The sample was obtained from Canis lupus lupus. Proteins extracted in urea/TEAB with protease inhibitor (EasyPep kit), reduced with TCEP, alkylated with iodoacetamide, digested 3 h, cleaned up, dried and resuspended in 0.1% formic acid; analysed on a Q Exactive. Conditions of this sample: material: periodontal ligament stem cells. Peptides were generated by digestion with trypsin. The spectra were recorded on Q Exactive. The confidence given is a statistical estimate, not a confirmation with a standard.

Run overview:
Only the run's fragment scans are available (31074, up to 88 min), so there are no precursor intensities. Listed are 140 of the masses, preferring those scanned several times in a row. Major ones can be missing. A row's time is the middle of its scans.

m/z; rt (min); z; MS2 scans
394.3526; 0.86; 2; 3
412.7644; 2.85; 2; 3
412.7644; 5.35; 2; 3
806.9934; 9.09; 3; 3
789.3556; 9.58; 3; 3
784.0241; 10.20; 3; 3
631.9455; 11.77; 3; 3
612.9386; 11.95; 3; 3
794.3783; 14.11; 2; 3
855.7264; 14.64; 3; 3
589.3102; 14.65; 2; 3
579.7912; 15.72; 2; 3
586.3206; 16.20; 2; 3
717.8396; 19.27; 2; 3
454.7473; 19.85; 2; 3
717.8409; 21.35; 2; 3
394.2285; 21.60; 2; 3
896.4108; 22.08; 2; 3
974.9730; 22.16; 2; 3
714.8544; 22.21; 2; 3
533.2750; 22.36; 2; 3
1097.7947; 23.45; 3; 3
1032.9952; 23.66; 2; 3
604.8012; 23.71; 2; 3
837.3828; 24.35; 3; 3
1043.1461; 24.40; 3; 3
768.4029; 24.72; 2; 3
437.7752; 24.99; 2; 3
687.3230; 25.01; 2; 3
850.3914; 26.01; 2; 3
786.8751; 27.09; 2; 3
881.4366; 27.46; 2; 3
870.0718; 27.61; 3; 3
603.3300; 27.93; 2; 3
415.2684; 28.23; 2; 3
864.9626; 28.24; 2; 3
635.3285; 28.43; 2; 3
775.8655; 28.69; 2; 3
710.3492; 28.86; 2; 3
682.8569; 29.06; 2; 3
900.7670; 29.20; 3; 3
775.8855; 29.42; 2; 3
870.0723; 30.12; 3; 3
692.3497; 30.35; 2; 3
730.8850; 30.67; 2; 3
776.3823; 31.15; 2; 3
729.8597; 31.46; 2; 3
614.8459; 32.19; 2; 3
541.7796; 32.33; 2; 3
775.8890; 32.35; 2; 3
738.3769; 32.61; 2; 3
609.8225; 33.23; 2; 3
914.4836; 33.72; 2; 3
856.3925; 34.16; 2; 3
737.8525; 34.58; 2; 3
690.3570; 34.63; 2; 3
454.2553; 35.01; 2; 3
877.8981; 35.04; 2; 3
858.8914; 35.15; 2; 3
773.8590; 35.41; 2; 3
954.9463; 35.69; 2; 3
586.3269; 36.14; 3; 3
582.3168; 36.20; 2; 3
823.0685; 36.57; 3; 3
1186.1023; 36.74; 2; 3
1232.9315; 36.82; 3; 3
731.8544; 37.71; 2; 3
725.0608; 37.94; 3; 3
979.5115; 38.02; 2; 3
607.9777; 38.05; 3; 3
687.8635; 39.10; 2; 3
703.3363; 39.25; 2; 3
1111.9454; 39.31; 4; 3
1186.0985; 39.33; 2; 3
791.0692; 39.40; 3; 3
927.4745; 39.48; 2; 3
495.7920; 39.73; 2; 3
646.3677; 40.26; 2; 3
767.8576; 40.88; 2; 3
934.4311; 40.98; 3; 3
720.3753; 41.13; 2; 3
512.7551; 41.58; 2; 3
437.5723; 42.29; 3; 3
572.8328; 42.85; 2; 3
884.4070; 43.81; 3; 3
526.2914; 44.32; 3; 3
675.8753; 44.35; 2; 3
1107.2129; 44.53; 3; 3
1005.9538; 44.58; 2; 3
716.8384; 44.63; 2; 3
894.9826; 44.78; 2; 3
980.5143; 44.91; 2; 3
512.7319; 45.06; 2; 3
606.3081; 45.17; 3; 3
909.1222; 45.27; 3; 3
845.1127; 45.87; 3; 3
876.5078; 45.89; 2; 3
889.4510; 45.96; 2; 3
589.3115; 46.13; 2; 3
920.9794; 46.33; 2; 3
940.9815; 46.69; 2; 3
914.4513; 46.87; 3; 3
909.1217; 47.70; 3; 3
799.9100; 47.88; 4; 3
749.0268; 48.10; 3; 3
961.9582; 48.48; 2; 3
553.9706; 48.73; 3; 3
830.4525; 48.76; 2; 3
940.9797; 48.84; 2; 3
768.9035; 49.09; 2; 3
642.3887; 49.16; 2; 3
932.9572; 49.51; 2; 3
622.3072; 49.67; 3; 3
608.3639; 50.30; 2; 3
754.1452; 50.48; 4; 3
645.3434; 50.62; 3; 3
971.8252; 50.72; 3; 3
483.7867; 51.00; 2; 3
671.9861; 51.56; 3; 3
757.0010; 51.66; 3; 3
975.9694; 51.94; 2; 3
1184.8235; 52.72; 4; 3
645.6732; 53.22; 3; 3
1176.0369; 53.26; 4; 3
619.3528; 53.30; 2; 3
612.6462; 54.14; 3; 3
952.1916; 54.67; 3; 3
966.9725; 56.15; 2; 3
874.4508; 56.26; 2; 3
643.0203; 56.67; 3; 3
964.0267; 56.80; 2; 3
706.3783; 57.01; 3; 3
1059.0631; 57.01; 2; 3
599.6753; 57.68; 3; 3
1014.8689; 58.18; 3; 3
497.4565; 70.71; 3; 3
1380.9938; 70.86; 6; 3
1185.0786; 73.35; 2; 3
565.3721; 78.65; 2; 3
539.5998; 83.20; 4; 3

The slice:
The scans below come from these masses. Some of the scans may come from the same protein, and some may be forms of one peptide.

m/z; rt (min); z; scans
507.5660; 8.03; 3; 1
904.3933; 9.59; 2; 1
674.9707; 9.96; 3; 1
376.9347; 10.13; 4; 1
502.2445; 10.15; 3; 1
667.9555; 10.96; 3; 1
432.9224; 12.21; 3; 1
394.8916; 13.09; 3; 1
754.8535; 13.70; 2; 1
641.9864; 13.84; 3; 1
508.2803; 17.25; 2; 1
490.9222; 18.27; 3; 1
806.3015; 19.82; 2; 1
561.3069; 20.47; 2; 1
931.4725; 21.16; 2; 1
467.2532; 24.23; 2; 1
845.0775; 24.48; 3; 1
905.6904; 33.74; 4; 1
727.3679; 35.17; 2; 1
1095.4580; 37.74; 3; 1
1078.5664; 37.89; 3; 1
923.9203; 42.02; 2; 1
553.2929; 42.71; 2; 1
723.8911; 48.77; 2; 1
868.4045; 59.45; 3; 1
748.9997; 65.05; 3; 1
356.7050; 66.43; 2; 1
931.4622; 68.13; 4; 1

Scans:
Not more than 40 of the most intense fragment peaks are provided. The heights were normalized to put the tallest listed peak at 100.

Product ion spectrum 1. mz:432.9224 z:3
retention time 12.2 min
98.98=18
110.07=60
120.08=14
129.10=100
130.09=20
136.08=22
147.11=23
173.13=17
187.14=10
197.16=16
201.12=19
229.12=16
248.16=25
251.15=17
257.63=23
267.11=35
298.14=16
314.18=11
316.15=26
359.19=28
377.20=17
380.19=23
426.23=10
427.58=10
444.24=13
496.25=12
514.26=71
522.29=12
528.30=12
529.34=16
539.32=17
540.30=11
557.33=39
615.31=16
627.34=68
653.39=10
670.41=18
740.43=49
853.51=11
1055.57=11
Annotation: 147.11 y1 +K, 248.16 y2 +T, 377.20 y3 +E, 514.26 y4 +H, 257.63 y4 2+, 627.34 y5 +L, 314.18 y5 2+, 740.43 y6 +I, 853.51 y7 +I, 1055.57 y9 +DS, 444.24 b4, 557.33 b5 +I, 670.41 b6 +I, 129.10 y1-H2O, 130.09 y1-NH3, 359.19 y3-H2O, 496.25 y4-H2O, 426.23 b4-H2O, 539.32 b5-H2O, 540.30 b5-NH3, 653.39 b6-NH3, 173.13 internal-SI-CO, 201.12 internal-SI, 229.12 internal-LD, 251.15 internal-LH, 267.11 internal-HE, 298.14 internal-LDS-H2O, 316.15 internal-LDS, 380.19 internal-LHE, 110.07 immonium H
Leading candidate: KLDSIILHETK
Estimated probability: 99%
Other candidates: none in contention
Protein: Dipeptidyl peptidase 4 (DPP4, A0A8C0NCU9)

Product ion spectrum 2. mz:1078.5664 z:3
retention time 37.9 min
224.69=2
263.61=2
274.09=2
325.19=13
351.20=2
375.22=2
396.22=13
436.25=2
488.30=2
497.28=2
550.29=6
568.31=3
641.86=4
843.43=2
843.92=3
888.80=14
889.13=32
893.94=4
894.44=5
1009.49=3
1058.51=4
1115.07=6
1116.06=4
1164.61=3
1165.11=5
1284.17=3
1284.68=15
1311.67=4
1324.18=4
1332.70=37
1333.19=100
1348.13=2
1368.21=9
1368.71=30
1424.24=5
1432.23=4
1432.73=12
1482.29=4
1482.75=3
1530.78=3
Annotation: 843.43 y16 2+, 893.94 y17 2+ +T, 1058.51 y20 2+ +VTE, 1115.07 y21 2+ +I, 1164.61 y22 2+ +V, 1284.17 y25 2+ +PAA, 1332.70 y26 2+ +P, 1432.23 y28 2+ +QA, 497.28 b5, 568.31 b6 +A, 1368.21 b27 2+, 1324.18 y26-NH3 2+, 351.20 b4-H2O, 550.29 b6-H2O, 325.19 internal-PVQ, 396.22 internal-APVQ, 894.44 y17 2+ isotope, 1165.11 y22 2+ isotope, 1284.68 y25 2+ isotope, 1333.19 y26 2+ isotope, 1368.71 b27 2+ isotope, 1432.73 y28 2+ isotope
Leading candidate: TAPVQAPPAAVIVTETPEPAMTSGVYRPPGAR with an M+2 precursor
Estimated probability: 90%
Other candidates: none in contention
Protein: CDV3 homolog (CDV3, A0A8C0Z4G4)

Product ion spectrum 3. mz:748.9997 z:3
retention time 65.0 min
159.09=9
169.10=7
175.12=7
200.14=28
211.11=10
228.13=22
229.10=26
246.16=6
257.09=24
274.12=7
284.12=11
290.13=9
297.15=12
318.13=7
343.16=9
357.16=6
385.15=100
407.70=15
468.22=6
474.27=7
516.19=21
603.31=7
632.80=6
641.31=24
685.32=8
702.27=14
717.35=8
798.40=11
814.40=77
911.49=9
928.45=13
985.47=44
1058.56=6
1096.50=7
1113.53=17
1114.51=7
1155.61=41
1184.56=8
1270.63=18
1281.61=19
Annotation: 175.12 y1 +R, 246.16 y2 +A, 474.27 y4 +EV, 603.31 y5 +E, 717.35 y6 +N, 814.40 y7 +P, 407.70 y7 2+, 928.45 y8 +N, 985.47 y9 +G, 1113.53 y10 +Q, 1184.56 y11 +A, 1281.61 y12 +P, 641.31 y12 2+, 274.12 b2 +C[+57.0215]I, 385.15 b3 +Q[-17.0265], 516.19 b4 +M, 702.27 b5 +W, 1096.50 y10-NH3, 632.80 y12-NH3 2+, 357.16 a3, 169.10 internal-PA, 284.12 internal-DPA, 290.13 internal-MW-CO, 297.15 internal-PAQ, 318.13 internal-MW, 468.22 internal-PAQGN, 159.09 immonium W
Leading candidate: C[+57.0215]IQ[-17.0265]MWFDPAQGNPNEEVAR
Estimated probability: 75%
Other candidates: none in contention
Protein: Folate receptor-like domain-containing protein (LOC476816, A0A8C0MV58), if the peptide is right

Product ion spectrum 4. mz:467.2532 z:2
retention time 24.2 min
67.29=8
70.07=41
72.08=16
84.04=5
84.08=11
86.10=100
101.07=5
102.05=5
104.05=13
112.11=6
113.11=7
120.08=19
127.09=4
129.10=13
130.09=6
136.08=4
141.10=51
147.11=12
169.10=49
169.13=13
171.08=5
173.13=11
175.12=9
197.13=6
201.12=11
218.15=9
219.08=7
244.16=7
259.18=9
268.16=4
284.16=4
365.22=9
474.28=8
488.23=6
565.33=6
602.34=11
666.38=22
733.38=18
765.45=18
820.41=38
Annotation: 175.12 y1 +R, 474.28 y3 +WL, 602.34 y4 +Q, 733.38 y5 +M, 820.41 y6 +S, 201.12 b2 +IS, 173.13 a2, 84.04 immonium Q-NH3, 86.10 immonium L/I, 101.07 immonium Q, 104.05 immonium M
Leading candidate: ISMQWLR
Estimated probability: 98%
Other candidates: none in contention
Protein: Dipeptidyl peptidase 4 (DPP4, A0A8C0NCU9)

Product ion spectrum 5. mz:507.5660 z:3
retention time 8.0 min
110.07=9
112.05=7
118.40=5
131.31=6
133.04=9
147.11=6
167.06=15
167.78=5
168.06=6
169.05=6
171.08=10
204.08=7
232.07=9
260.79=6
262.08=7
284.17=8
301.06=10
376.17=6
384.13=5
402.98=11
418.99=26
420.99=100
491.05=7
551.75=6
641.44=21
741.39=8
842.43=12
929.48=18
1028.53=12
Annotation: 147.11 y1 +K, 284.17 y2 +H, 741.39 y6, 842.43 y7 +T, 1028.53 y9 +VS, 232.07 b2 +AC[+57.0215], 204.08 a2, 110.07 immonium H, 133.04 immonium C(cam)
Leading candidate: AC[+57.0215]C[+57.0215]TVSTSQELHK
Estimated probability: 99%
Other candidates: none in contention
Protein: Folate receptor-like domain-containing protein (LOC476816, A0A8C0MV58)

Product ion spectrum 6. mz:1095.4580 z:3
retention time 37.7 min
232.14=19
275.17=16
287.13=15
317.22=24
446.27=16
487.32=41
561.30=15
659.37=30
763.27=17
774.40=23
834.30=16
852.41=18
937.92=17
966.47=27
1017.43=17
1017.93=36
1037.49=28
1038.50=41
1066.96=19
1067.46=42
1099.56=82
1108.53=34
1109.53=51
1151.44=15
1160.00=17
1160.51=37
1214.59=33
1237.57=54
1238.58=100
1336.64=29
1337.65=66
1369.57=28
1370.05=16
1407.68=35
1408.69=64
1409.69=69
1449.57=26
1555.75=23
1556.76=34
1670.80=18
Annotation: 317.22 y3 +LGK, 487.32 y5 +GL, 659.37 y7 +GD, 774.40 y8 +D, 1099.56 y11 +PLD, 1214.59 y12 +D, 1017.43 y19 2+, 1066.96 y20 2+ +V, 1160.00 y21 2+ +W, 287.13 internal-TGQ, 1017.93 y19 2+ isotope, 1067.46 y20 2+ isotope, 1160.51 y21 2+ isotope
Leading candidate: VTGQC[+57.0215]C[+57.0215]EEWVC[+57.0215]DDDDAKDPLDDGDGLLGK with an M+2 precursor
Estimated probability: 90%
Other candidates: none in contention
Protein: CCN family member 1 (CCN1, A0A8C0NHR9)

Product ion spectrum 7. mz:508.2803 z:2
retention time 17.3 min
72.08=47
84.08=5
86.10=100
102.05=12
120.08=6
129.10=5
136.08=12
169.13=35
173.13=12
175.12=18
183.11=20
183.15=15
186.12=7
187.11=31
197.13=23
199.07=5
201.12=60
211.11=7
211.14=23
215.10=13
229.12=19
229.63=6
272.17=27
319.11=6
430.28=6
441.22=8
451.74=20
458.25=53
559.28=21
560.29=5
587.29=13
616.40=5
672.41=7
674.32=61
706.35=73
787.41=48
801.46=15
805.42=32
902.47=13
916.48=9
Annotation: 175.12 y1 +R, 272.17 y2 +P, 559.28 y5 +GTE, 706.35 y6 +F, 805.42 y7 +V, 902.47 y8 +P, 451.74 y8 2+, 211.14 b2 +LP, 787.41 y7-H2O, 183.15 a2, 169.13 internal-PV-CO, 197.13 internal-PV, 72.08 immonium V, 86.10 immonium L/I, 102.05 immonium E, 120.08 immonium F
Leading candidate: LPVFGTEPR
Estimated probability: 99%
Other candidates: none in contention
Protein: CCN family member 1 (CCN1, A0A8C0NHR9)

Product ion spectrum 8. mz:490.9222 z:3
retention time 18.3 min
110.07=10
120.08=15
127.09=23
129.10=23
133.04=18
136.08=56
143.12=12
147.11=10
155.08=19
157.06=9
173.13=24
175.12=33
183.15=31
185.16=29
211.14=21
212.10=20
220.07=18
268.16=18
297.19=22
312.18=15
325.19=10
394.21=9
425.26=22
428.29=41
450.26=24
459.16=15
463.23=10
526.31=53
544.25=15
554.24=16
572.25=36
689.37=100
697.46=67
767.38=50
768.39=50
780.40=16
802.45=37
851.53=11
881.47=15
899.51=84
Annotation: 175.12 y1 +R, 312.18 y2 +H, 425.26 y3 +L, 526.31 y4 +T, 689.37 y5 +Y, 802.45 y6 +L, 899.51 y7 +P, 450.26 y7 2+, 459.16 b5, 572.25 b6 +L, 554.24 b6-H2O, 133.04 a1, 220.07 a2, 544.25 a6, 127.09 internal-GP-CO, 155.08 internal-GP, 183.15 internal-LP-CO, 211.14 internal-LP, 212.10 internal-GPG, 268.16 internal-PGL, 325.19 internal-GPGL, 110.07 immonium H, 136.08 immonium Y
Leading candidate: C[+57.0215]SGPGLPLYTLHR
Estimated probability: 99%
Other candidates: none in contention
Protein: Dipeptidyl peptidase 4 (DPP4, A0A8C0NCU9)

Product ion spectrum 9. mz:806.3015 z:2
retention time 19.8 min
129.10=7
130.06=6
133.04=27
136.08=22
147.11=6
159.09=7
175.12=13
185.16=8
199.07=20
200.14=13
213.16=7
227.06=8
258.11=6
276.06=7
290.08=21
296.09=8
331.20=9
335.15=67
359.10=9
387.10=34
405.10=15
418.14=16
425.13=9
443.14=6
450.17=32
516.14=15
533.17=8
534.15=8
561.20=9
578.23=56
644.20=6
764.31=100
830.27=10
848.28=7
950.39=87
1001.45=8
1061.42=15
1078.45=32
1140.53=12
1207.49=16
Annotation: 175.12 y1 +R, 335.15 y2 +C[+57.0215], 450.17 y3 +D, 578.23 y4 +Q, 764.31 y5 +W, 950.39 y6 +W, 1078.45 y7 +Q, 1207.49 y8 +E, 405.10 b3 +EDC[+57.0215], 534.15 b4 +E, 848.28 b6 +QW, 561.20 y4-NH3, 1061.42 y7-NH3, 227.06 b2-H2O, 387.10 b3-H2O, 516.14 b4-H2O, 644.20 b5-H2O, 830.27 b6-H2O, 258.11 internal-EQ, 276.06 internal-DC[+57.0215], 290.08 internal-C[+57.0215]E, 418.14 internal-C[+57.0215]EQ, 533.17 internal-DC[+57.0215]EQ, 133.04 immonium C(cam), 159.09 immonium W
Leading candidate: EDC[+57.0215]EQWWQDC[+57.0215]R
Estimated probability: 99%
Other candidates: none in contention
Protein: Folate receptor-like domain-containing protein (LOC476816, A0A8C0MV58)

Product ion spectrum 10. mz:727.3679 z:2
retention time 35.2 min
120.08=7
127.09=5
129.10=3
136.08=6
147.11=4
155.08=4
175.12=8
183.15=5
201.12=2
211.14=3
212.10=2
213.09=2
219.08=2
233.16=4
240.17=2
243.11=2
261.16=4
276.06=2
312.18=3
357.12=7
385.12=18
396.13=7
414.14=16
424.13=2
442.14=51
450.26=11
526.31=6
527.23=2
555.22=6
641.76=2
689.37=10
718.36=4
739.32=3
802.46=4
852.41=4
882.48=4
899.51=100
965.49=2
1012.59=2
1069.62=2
Relative to scan 8, this peptide measures about 17.02 Da lighter. Shared peaks include scan 8's y1, y2, y4, y5, y6, y7 and y7 2+. Moved by the same mass: that scan's b5 to 442.14, b6 to 555.22.
Annotation: 175.12 y1 +R, 312.18 y2 +H, 526.31 y4 +TL, 689.37 y5 +Y, 802.46 y6 +L, 899.51 y7 +P, 450.26 y7 2+, 1012.59 y8 +L, 1069.62 y9 +G, 385.12 b4, 442.14 b5 +G, 555.22 b6 +L, 882.48 y7-NH3, 424.13 b5-H2O, 357.12 a4, 414.14 a5, 527.23 a6, 718.36 precursor-H2O 2+, 127.09 internal-GP-CO, 155.08 internal-GP, 183.15 internal-LP-CO, 211.14 internal-LP, 212.10 internal-GPG, 136.08 immonium Y
Leading candidate: C[+39.9949]SGPGLPLYTLHR
Estimated probability: 70%
Other candidates: none in contention
Protein: Dipeptidyl peptidase 4 (DPP4, A0A8C0NCU9), if the peptide is right

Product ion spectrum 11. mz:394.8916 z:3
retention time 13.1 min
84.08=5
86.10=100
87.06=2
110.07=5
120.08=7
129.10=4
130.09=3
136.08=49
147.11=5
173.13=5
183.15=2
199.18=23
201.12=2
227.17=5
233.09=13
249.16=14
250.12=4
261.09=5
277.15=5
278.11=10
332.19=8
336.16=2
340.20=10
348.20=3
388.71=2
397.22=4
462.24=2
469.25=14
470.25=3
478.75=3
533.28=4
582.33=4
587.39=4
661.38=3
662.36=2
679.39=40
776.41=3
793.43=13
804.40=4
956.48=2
Annotation: 147.11 y1 +K, 332.19 y3 +GQ, 469.25 y4 +H, 582.33 y5 +L, 679.39 y6 +P, 340.20 y6 2+, 793.43 y7 +N, 397.22 y7 2+, 956.48 y8 +Y, 478.75 y8 2+, 227.17 b2 +IL, 129.10 y1-H2O, 130.09 y1-NH3, 662.36 y6-NH3, 388.71 y7-NH3 2+, 199.18 a2, 249.16 internal-LY-CO, 250.12 internal-YN-CO, 277.15 internal-LY, 278.11 internal-YN, 348.20 internal-PLH, 462.24 internal-NPLH, 533.28 internal-PLHGQ, 84.08 immonium K-NH3, 86.10 immonium L/I, 87.06 immonium N, 110.07 immonium H, 136.08 immonium Y
Leading candidate: ILYNPLHGQK
Estimated probability: 99%
Other candidates: none in contention
Protein: CCN family member 1 (CCN1, A0A8C0NHR9)

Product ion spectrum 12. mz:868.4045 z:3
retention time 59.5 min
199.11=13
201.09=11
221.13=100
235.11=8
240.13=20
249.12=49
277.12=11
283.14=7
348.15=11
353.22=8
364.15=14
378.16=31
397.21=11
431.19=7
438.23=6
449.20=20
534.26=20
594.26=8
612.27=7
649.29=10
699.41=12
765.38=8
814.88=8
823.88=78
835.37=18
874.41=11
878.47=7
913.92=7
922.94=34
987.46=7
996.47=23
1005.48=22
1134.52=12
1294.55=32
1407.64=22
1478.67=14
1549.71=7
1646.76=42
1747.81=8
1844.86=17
Annotation: 397.21 y3 +SYK, 199.11 y3 2+, 534.26 y4 +H, 649.29 y5 +D, 835.37 y6 +W, 1005.48 y8 +GI, 1134.52 y9 +E, 1294.55 y10 +C[+57.0215], 1407.64 y11 +L, 1478.67 y12 +A, 1549.71 y13 +A, 1646.76 y14 +P, 823.88 y14 2+, 1747.81 y15 +T, 874.41 y15 2+, 1844.86 y16 +P, 922.94 y16 2+, 996.47 y17 2+ +F, 249.12 b2 +TF, 378.16 b3 +E, 449.20 b4 +A, 612.27 b5 +Y, 987.46 y8-H2O, 814.88 y14-H2O 2+, 913.92 y16-H2O 2+, 431.19 b4-H2O, 594.26 b5-H2O, 221.13 a2, 201.09 internal-EA, 235.11 internal-AY, 240.13 internal-PAA, 277.12 internal-FE, 348.15 internal-FEA, 353.22 internal-PAAL, 364.15 internal-EAY
Leading candidate: TFEAYFPTPAALC[+57.0215]EGIWDHSYK
Estimated probability: 99%
Other candidates: none in contention
Protein: Folate receptor-like domain-containing protein (LOC476816, A0A8C0MV58)

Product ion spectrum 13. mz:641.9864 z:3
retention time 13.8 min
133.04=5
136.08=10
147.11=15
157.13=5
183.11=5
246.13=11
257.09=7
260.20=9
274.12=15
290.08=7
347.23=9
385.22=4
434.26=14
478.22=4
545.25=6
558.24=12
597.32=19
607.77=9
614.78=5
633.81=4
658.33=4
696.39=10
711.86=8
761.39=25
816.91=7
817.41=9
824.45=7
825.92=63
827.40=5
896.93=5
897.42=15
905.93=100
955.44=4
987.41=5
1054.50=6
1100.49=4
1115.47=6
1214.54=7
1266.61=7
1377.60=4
Annotation: 147.11 y1 +K, 260.20 y2 +L, 347.23 y3 +S, 434.26 y4 +S, 597.32 y5 +Y, 696.39 y6 +V, 824.45 y7 +Q, 1266.61 y11, 633.81 y11 2+, 711.86 y12 2+ +R, 761.39 y13 2+ +V, 825.92 y14 2+ +E, 905.93 y15 2+ +C[+57.0215], 274.12 b2 +IC[+57.0215], 658.33 b5 +EVR, 1100.49 b9, 614.78 b10 2+ +Q, 816.91 y14-H2O 2+, 817.41 y14-NH3 2+, 896.93 y15-H2O 2+, 246.13 a2, 290.08 internal-C[+57.0215]E, 385.22 internal-EVR, 545.25 internal-C[+57.0215]EVR, 133.04 immonium C(cam), 136.08 immonium Y
Leading candidate: IC[+57.0215]EVRPC[+57.0215]GQQVYSSLK
Estimated probability: 99%
Other candidates: none in contention
Protein: CCN family member 1 (CCN1, A0A8C0NHR9)

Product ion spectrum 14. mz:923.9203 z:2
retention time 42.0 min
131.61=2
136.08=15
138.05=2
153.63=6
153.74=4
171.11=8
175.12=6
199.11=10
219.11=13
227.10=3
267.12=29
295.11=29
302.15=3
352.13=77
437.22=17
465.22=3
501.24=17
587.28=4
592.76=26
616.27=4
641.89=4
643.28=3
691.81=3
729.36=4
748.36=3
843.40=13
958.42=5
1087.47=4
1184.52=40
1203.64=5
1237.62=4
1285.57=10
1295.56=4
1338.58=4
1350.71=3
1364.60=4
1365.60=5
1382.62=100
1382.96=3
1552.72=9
Annotation: 175.12 y1 +R, 501.24 y3 +YY, 616.27 y4 +D, 729.36 y5 +L, 843.40 y6 +N, 958.42 y7 +D, 1087.47 y8 +E, 1184.52 y9 +P, 592.76 y9 2+, 1285.57 y10 +T, 643.28 y10 2+, 1382.62 y11 +P, 691.81 y11 2+, 748.36 y12 2+ +L, 1552.72 y13 +G, 295.11 b2 +YM, 352.13 b3 +G, 465.22 b4 +L, 1364.60 y11-H2O, 1365.60 y11-NH3, 267.12 a2, 437.22 a4, 171.11 internal-GL, 199.11 internal-PT, 227.10 internal-PE, 302.15 internal-MGL, 136.08 immonium Y
Leading candidate: YMGLPTPEDNLDYYR
Estimated probability: 99%
Other candidates: none in contention
Protein: Dipeptidyl peptidase 4 (DPP4, A0A8C0NCU9)

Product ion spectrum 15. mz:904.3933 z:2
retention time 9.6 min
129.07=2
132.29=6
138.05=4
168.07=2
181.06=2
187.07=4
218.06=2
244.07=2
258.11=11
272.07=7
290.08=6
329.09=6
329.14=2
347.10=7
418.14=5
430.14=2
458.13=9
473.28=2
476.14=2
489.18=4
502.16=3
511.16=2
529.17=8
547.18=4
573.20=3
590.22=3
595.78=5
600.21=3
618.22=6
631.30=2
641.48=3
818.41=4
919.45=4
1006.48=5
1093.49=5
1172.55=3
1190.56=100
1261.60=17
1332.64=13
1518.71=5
Annotation: 473.28 y4, 818.41 y7 +SEE, 919.45 y8 +T, 1006.48 y9 +S, 1190.56 y11 +PS, 595.78 y11 2+, 1261.60 y12 +A, 631.30 y12 2+, 1332.64 y13 +A, 1518.71 y15 +GE, 290.08 b2 +EC[+57.0215], 347.10 b3 +G, 476.14 b4 +E, 547.18 b5 +A, 618.22 b6 +A, 1172.55 y11-H2O, 272.07 b2-H2O, 329.09 b3-H2O, 458.13 b4-H2O, 529.17 b5-H2O, 600.21 b6-H2O, 590.22 a6, 187.07 internal-GE, 218.06 internal-C[+57.0215]G, 258.11 internal-EQ, 329.14 internal-GEAA, 418.14 internal-C[+57.0215]GEA
Leading candidate: EC[+57.0215]GEAAPSSTSEEQVAR
Estimated probability: 99%
Other candidates: none in contention
Protein: Bcl-2 homologous antagonist/killer (BAK1, A0A8C0QRG0)

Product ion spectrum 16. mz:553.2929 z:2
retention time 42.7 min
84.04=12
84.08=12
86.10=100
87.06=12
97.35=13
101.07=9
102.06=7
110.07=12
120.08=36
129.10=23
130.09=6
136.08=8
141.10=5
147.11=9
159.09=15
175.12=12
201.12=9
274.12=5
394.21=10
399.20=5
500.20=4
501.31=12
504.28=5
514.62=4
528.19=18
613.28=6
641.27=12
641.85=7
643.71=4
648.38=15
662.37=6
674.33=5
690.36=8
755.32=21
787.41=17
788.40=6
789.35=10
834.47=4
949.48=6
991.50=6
Annotation: 175.12 y1 +R, 501.31 y5, 648.38 y6 +F, 834.47 y7 +W, 949.48 y8 +D, 129.10 a2, 86.10 immonium L/I, 120.08 immonium F, 159.09 immonium W
Leading candidate: GVDWFAAAIR
Estimated probability: 99%
Other candidates: none in contention
Protein: Major facilitator superfamily domain-containing protein 10 (A0A8C0M0I0)

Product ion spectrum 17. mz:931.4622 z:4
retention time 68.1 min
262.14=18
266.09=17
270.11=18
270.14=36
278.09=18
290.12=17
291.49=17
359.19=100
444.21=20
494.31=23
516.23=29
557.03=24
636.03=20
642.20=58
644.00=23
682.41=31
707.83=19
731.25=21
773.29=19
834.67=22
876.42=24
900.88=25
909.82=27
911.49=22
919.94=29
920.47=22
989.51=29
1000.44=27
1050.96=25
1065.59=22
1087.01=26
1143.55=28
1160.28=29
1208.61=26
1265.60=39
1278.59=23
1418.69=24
Annotation: none made
Leading candidate: unidentified

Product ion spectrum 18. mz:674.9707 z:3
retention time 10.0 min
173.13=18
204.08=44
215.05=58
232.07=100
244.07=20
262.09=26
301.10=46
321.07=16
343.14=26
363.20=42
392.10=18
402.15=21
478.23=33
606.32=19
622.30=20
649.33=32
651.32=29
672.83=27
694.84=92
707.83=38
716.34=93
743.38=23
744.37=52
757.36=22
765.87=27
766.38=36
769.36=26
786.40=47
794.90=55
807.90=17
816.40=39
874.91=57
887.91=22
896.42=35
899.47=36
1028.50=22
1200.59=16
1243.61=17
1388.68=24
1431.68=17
Relative to scan 5, the neutral mass is about 502.21 Da heavier. Recurring here: scan 5's b2. Moved by the same mass: scan 5's y1 to 649.33 (y5 here), y2 to 786.40 (y6 here), y6 to 1243.61 (y10 here).
Annotation: 363.20 y3 +TSR, 478.23 y4 +D, 649.33 y5 +K[+43.0058], 786.40 y6 +H, 899.47 y7 +L, 1028.50 y8 +E, 1243.61 y10 +SQ, 622.30 y10 2+, 672.83 y11 2+ +T, 1431.68 y12 +S, 716.34 y12 2+, 765.87 y13 2+ +V, 816.40 y14 2+ +T, 896.42 y15 2+ +C[+57.0215], 232.07 b2 +AC[+57.0215], 392.10 b3 +C[+57.0215], 769.36 y6-NH3, 707.83 y12-NH3 2+, 757.36 y13-NH3 2+, 807.90 y14-NH3 2+, 887.91 y15-NH3 2+, 204.08 a2, 244.07 internal-C[+57.0215]T-H2O, 262.09 internal-C[+57.0215]T, 321.07 internal-C[+57.0215]C[+57.0215], 766.38 y13 2+ isotope
Leading candidate: AC[+57.0215]C[+57.0215]TVSTSQELHK[+43.0058]DTSR
Estimated probability: 85%
Other candidates: none in contention
Protein: Folate receptor-like domain-containing protein (LOC476816, A0A8C0MV58)

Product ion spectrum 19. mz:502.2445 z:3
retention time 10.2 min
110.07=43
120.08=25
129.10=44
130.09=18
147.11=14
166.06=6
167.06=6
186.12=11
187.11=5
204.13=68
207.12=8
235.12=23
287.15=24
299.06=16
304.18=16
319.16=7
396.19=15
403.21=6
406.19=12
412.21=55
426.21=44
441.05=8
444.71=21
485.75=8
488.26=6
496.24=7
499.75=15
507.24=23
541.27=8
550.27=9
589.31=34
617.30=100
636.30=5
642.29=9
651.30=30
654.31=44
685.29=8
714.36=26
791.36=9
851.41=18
Annotation: 147.11 y1 +K, 204.13 y2 +G, 319.16 y3 +D, 406.19 y4 +S, 507.24 y5 +T, 654.31 y6 +F, 791.36 y7 +H, 396.19 y7 2+, 444.71 y8 2+ +P, 304.18 b2 +FR, 488.26 b4 +PS, 617.30 b5 +E, 714.36 b6 +P, 851.41 b7 +H, 426.21 b7 2+, 499.75 b8 2+ +F, 550.27 b9 2+ +T, 651.30 b11 2+ +SD, 129.10 y1-H2O, 130.09 y1-NH3, 186.12 y2-H2O, 187.11 y2-NH3, 636.30 y6-H2O, 287.15 b2-NH3, 541.27 b9-H2O 2+, 642.29 b11-H2O 2+, 589.31 a5, 496.24 precursor-H2O 3+, 207.12 internal-PH-CO, 235.12 internal-PH, 685.29 internal-PHFTSD, 110.07 immonium H, 120.08 immonium F
Leading candidate: FRPSEPHFTSDGK
Estimated probability: 99%
Other candidates: none in contention
Protein: Dipeptidyl peptidase 4 (DPP4, A0A8C0NCU9)

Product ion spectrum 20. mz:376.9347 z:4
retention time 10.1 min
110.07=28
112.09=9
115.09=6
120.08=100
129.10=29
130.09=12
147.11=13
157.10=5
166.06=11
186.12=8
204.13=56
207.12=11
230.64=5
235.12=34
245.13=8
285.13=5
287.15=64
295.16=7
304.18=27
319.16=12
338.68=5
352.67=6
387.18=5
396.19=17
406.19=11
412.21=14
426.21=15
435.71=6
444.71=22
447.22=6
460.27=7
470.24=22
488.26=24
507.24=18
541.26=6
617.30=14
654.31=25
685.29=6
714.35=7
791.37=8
Same neutral mass as scan 19, in a different charge state and at about the same time. Recurring here: that scan's y2, y3, y4, y5, y6, y7, y7 2+ and y8 2+.
Annotation: 147.11 y1 +K, 204.13 y2 +G, 319.16 y3 +D, 406.19 y4 +S, 507.24 y5 +T, 654.31 y6 +F, 791.37 y7 +H, 396.19 y7 2+, 444.71 y8 2+ +P, 304.18 b2 +FR, 488.26 b4 +PS, 617.30 b5 +E, 714.35 b6 +P, 426.21 b7 2+ +H, 129.10 y1-H2O, 130.09 y1-NH3, 186.12 y2-H2O, 387.18 y7-H2O 2+, 435.71 y8-H2O 2+, 287.15 b2-NH3, 541.26 b9-H2O 2+, 460.27 a4, 207.12 internal-PH-CO, 235.12 internal-PH, 285.13 internal-HF, 685.29 internal-PHFTSD, 110.07 immonium H, 112.09 immonium R-NH3, 120.08 immonium F
Leading candidate: FRPSEPHFTSDGK
Estimated probability: 99%
Other candidates: none in contention
Protein: Dipeptidyl peptidase 4 (DPP4, A0A8C0NCU9)

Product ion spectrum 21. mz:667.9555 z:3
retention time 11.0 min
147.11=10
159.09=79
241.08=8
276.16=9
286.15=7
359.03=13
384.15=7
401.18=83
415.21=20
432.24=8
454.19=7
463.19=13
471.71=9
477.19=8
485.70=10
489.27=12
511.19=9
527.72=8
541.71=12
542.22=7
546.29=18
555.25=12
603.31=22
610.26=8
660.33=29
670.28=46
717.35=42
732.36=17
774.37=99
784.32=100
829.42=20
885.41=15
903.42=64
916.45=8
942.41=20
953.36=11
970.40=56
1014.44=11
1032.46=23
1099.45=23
Annotation: 147.11 y1 +K, 276.16 y2 +E, 432.24 y4 +GV, 489.27 y5 +G, 546.29 y6 +G, 603.31 y7 +G, 660.33 y8 +G, 717.35 y9 +G, 774.37 y10 +G, 903.42 y11 +E, 1032.46 y12 +E, 286.15 b2 +RE, 401.18 b3 +D, 555.25 b5 +PG, 670.28 b6 +D, 784.32 b7 +N, 970.40 b8 +W, 485.70 b8 2+, 1099.45 b9 +E, 415.21 y4-NH3, 885.41 y11-H2O, 1014.44 y12-H2O, 384.15 b3-NH3, 477.19 b8-NH3 2+, 541.71 b9-NH3 2+, 942.41 a8, 159.09 immonium W
Leading candidate: REDPGDNWEEGGGGGGGVEK
Estimated probability: 99%
Other candidates: none in contention
Protein: CDV3 homolog (CDV3, A0A8C0Z4G4)

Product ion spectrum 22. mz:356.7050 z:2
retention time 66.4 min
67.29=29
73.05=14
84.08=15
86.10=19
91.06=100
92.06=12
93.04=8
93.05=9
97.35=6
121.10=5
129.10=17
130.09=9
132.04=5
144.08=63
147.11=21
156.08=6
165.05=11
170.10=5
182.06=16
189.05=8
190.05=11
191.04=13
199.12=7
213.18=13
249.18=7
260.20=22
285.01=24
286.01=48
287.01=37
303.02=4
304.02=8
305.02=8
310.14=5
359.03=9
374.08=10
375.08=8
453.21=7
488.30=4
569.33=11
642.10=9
Annotation: none made
Leading candidate: none found

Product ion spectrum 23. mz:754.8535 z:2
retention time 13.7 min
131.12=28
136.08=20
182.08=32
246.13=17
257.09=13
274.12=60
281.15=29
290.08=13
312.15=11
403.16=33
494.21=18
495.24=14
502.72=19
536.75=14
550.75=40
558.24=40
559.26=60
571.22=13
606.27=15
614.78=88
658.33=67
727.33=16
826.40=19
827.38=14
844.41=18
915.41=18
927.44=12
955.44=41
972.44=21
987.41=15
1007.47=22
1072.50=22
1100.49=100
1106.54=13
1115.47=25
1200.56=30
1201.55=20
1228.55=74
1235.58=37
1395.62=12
Relative to scan 13, this peptide measures about 415.24 Da lighter. The peaks in common include scan 13's b2, b5, b9 and b10 2+. Moved by the same mass: that scan's y5 to 182.08 (y1 here), y6 to 281.15 (y2 here).
Annotation: 182.08 y1 +Y, 281.15 y2 +V, 1007.47 y8, 1106.54 y9 +V, 1235.58 y10 +E, 1395.62 y11 +C[+57.0215], 274.12 b2 +IC[+57.0215], 403.16 b3 +E, 658.33 b5 +VR, 915.41 b7 +PC[+57.0215], 972.44 b8 +G, 1100.49 b9 +Q, 550.75 b9 2+, 1228.55 b10 +Q, 614.78 b10 2+, 606.27 b10-NH3 2+, 246.13 a2, 1072.50 a9, 1200.56 a10, 290.08 internal-C[+57.0215]E, 136.08 immonium Y
Leading candidate: IC[+57.0215]EVRPC[+57.0215]GQQVY
Estimated probability: 99%
Other candidates: none in contention
Protein: CCN family member 1 (CCN1, A0A8C0NHR9)

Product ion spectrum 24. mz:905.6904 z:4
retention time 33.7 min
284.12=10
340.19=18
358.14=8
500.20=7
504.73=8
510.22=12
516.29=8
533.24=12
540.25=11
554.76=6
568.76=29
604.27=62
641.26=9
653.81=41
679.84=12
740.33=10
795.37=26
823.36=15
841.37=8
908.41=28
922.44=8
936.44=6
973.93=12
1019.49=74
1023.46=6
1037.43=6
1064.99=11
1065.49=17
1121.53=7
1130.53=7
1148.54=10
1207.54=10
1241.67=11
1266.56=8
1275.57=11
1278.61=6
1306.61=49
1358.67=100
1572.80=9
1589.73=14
Annotation: 516.29 y5, 922.44 y9, 1019.49 y10 +P, 1148.54 y11 +E, 1358.67 y13 +PL, 679.84 y13 2+, 1572.80 y15 +TL, 504.73 b8 2+, 533.24 b9 2+ +G, 568.76 b10 2+ +A, 1207.54 b11 +A, 604.27 b11 2+, 1306.61 b12 +V, 653.81 b12 2+, 1589.73 b15 +PAD, 795.37 b15 2+, 908.41 b17 2+ +PE, 973.93 b18 2+ +M, 1023.46 b19 2+ +V, 1130.53 b21 2+ +TL, 1064.99 b20-H2O 2+, 1121.53 b21-H2O 2+, 1278.61 a12, 284.12 internal-PAD, 340.19 internal-PLE, 358.14 internal-PEM, 641.26 internal-PADPEM, 1065.49 b20-H2O 2+ isotope
Leading candidate: HRQEQEAEGAAVPADPEMVTLPLEPSSTMGQVGR with an M+2 precursor
Estimated probability: 90%
Other candidates: none in contention
Protein: Bcl-2 homologous antagonist/killer (BAK1, A0A8C0QRG0)

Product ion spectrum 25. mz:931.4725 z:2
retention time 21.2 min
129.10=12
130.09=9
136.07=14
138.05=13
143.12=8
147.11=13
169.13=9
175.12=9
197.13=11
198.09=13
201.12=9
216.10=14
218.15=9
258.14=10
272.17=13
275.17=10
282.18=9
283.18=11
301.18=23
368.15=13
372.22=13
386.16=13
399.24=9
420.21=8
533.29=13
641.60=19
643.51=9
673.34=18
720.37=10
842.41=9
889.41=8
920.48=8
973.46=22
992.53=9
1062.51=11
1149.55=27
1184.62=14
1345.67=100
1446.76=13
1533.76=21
Annotation: 147.11 y1 +K, 218.15 y2 +A, 720.37 y6, 1062.51 y9 +NDL, 1149.55 y10 +S, 1345.67 y12 +PV, 673.34 y12 2+, 1533.76 y14 +ST, 216.10 b3 +ASG, 129.10 y1-H2O, 130.09 y1-NH3, 201.12 y2-NH3, 198.09 b3-H2O, 169.13 internal-PV-CO, 197.13 internal-PV, 258.14 internal-SGI
Leading candidate: ASGISTPVSNDLC[+57.0215]TQLAK
Estimated probability: 90%
Other candidates: none in contention
Protein: ADAMTS like 1 (ADAMTSL1, A0A8I3NM21)

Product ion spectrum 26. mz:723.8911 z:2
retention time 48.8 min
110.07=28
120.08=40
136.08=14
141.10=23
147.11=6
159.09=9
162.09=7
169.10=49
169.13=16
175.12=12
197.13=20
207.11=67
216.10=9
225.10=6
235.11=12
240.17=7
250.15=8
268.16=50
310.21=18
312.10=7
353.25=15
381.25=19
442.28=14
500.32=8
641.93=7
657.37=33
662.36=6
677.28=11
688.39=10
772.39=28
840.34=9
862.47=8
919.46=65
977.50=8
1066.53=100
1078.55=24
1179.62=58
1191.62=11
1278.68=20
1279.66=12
Annotation: 175.12 y1 +R, 442.28 y4 +PIG, 657.37 y6 +TN, 772.39 y7 +D, 919.46 y8 +F, 1066.53 y9 +F, 1179.62 y10 +L, 1278.68 y11 +V, 169.10 b2 +AP, 268.16 b3 +V, 381.25 b4 +L, 250.15 b3-H2O, 141.10 a2, 240.17 a3, 353.25 a4, 169.13 internal-PV-CO, 197.13 internal-PV, 216.10 internal-TN, 310.21 internal-PVL, 120.08 immonium F
Leading candidate: APVLFFDTNPIGR
Estimated probability: 99%
Other candidates: none in contention
Protein: Multidrug resistance-associated protein 4 (Abcc4, B8K1W7)

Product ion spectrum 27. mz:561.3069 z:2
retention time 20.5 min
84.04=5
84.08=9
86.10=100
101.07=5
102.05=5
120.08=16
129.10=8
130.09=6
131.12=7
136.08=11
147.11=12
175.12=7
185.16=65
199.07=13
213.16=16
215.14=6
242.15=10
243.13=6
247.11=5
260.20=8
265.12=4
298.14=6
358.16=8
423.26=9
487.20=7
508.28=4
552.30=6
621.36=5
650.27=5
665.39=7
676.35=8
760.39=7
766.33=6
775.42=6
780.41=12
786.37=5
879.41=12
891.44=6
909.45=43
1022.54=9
Annotation: 147.11 y1 +K, 260.20 y2 +L, 423.26 y3 +Y, 552.30 y4 +E, 665.39 y5 +I, 780.41 y6 +D, 909.45 y7 +E, 1022.54 y8 +I, 213.16 b2 +VI, 129.10 y1-H2O, 130.09 y1-NH3, 891.44 y7-H2O, 185.16 a2, 215.14 internal-IE-CO, 243.13 internal-IE, 358.16 internal-IED, 487.20 internal-EDIE, 84.04 immonium E-H2O, 84.08 immonium K-NH3, 86.10 immonium L/I, 102.05 immonium E, 136.08 immonium Y
Leading candidate: VIEDIEYLK
Estimated probability: 99%
Other candidates: none in contention
Protein: NADH dehydrogenase [ubiquinone] 1 alpha subcomplex subunit 10, mitochondrial (A0A8C0NFJ3)

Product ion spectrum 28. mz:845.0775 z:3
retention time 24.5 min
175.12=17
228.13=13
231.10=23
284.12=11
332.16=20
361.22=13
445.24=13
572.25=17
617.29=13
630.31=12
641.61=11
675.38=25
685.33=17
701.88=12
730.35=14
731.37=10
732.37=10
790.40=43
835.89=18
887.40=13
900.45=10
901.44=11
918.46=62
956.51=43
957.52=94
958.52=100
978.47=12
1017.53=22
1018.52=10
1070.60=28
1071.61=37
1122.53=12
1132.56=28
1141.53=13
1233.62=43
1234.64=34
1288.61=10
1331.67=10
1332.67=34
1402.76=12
Annotation: none made
Leading candidate: unidentified

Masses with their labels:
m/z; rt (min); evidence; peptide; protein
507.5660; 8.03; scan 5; AC[+57.0215]C[+57.0215]TVSTSQELHK; Folate receptor-like domain-containing protein (A0A8C0MV58)
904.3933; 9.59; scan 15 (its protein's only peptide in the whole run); EC[+57.0215]GEAAPSSTSEEQVAR; BAK1 (rests on one peptide)
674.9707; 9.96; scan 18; AC[+57.0215]C[+57.0215]TVSTSQELHK[+43.0058]DTSR; Folate receptor-like domain-containing protein (A0A8C0MV58)
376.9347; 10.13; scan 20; FRPSEPHFTSDGK; DPP4
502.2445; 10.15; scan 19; FRPSEPHFTSDGK; DPP4
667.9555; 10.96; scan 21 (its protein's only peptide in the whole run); REDPGDNWEEGGGGGGGVEK; CDV3 (rests on one peptide)
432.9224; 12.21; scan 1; KLDSIILHETK; DPP4
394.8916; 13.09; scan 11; ILYNPLHGQK; CCN1
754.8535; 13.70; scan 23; IC[+57.0215]EVRPC[+57.0215]GQQVY; CCN1
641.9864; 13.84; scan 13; IC[+57.0215]EVRPC[+57.0215]GQQVYSSLK; CCN1
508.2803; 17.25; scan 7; LPVFGTEPR; CCN1
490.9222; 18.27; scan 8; C[+57.0215]SGPGLPLYTLHR; DPP4
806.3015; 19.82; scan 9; EDC[+57.0215]EQWWQDC[+57.0215]R; Folate receptor-like domain-containing protein (A0A8C0MV58)
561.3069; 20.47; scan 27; VIEDIEYLK; NADH dehydrogenase [ubiquinone] 1 alpha subcomplex subunit 10, mitochondrial (A0A8C0NFJ3)
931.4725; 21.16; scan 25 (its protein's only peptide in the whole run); ASGISTPVSNDLC[+57.0215]TQLAK; ADAMTSL1 (rests on one peptide)
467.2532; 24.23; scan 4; ISMQWLR; DPP4
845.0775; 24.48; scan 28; unknown; -
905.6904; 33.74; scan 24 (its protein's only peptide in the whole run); HRQEQEAEGAAVPADPEMVTLPLEPSSTMGQVGR with an M+2 precursor; BAK1 (rests on one peptide)
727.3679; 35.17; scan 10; C[+39.9949]SGPGLPLYTLHR (uncertain); DPP4, if the peptide is right
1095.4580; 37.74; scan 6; VTGQC[+57.0215]C[+57.0215]EEWVC[+57.0215]DDDDAKDPLDDGDGLLGK with an M+2 precursor; CCN1
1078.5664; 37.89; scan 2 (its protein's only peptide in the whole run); TAPVQAPPAAVIVTETPEPAMTSGVYRPPGAR with an M+2 precursor; CDV3 (rests on one peptide)
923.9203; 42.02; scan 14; YMGLPTPEDNLDYYR; DPP4
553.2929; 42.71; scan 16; GVDWFAAAIR; Major facilitator superfamily domain-containing protein 10 (A0A8C0M0I0)
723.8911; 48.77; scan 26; APVLFFDTNPIGR; Abcc4
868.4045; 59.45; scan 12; TFEAYFPTPAALC[+57.0215]EGIWDHSYK; Folate receptor-like domain-containing protein (A0A8C0MV58)
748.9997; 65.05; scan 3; C[+57.0215]IQ[-17.0265]MWFDPAQGNPNEEVAR (uncertain); Folate receptor-like domain-containing protein (A0A8C0MV58), if the peptide is right
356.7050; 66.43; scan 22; unknown; -
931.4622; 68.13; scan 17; unknown; -

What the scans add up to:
- Scans 1, 4, 8, 14, 19 and 20: 5 peptides of Dipeptidyl peptidase 4 (DPP4, A0A8C0NCU9). These scans cover residues 476-482, 521-533, 636-648, 677-687 and 834-848 of its 930 residues. Scan 10 may belong here too.
- Scans 2 and 21: 2 peptides of CDV3 homolog (CDV3, A0A8C0Z4G4). These scans cover residues 116-135 and 143-174 of its 257 residues.
- Scans 5, 9, 12 and 18: 4 peptides of Folate receptor-like domain-containing protein (LOC476816, A0A8C0MV58). These scans cover residues 66-82, 139-149 and 179-200 of its 263 residues. Scan 3 may belong here too.
- Scans 6, 7, 11, 13 and 23: 5 peptides of CCN family member 1 (CCN1, A0A8C0NHR9). These scans cover residues 153-181, 210-228 and 266-281 of its 413 residues.
- Scans 15 and 24: 2 peptides of Bcl-2 homologous antagonist/killer (BAK1, A0A8C0QRG0). These scans cover residues 13-29 and 43-76 of its 243 residues.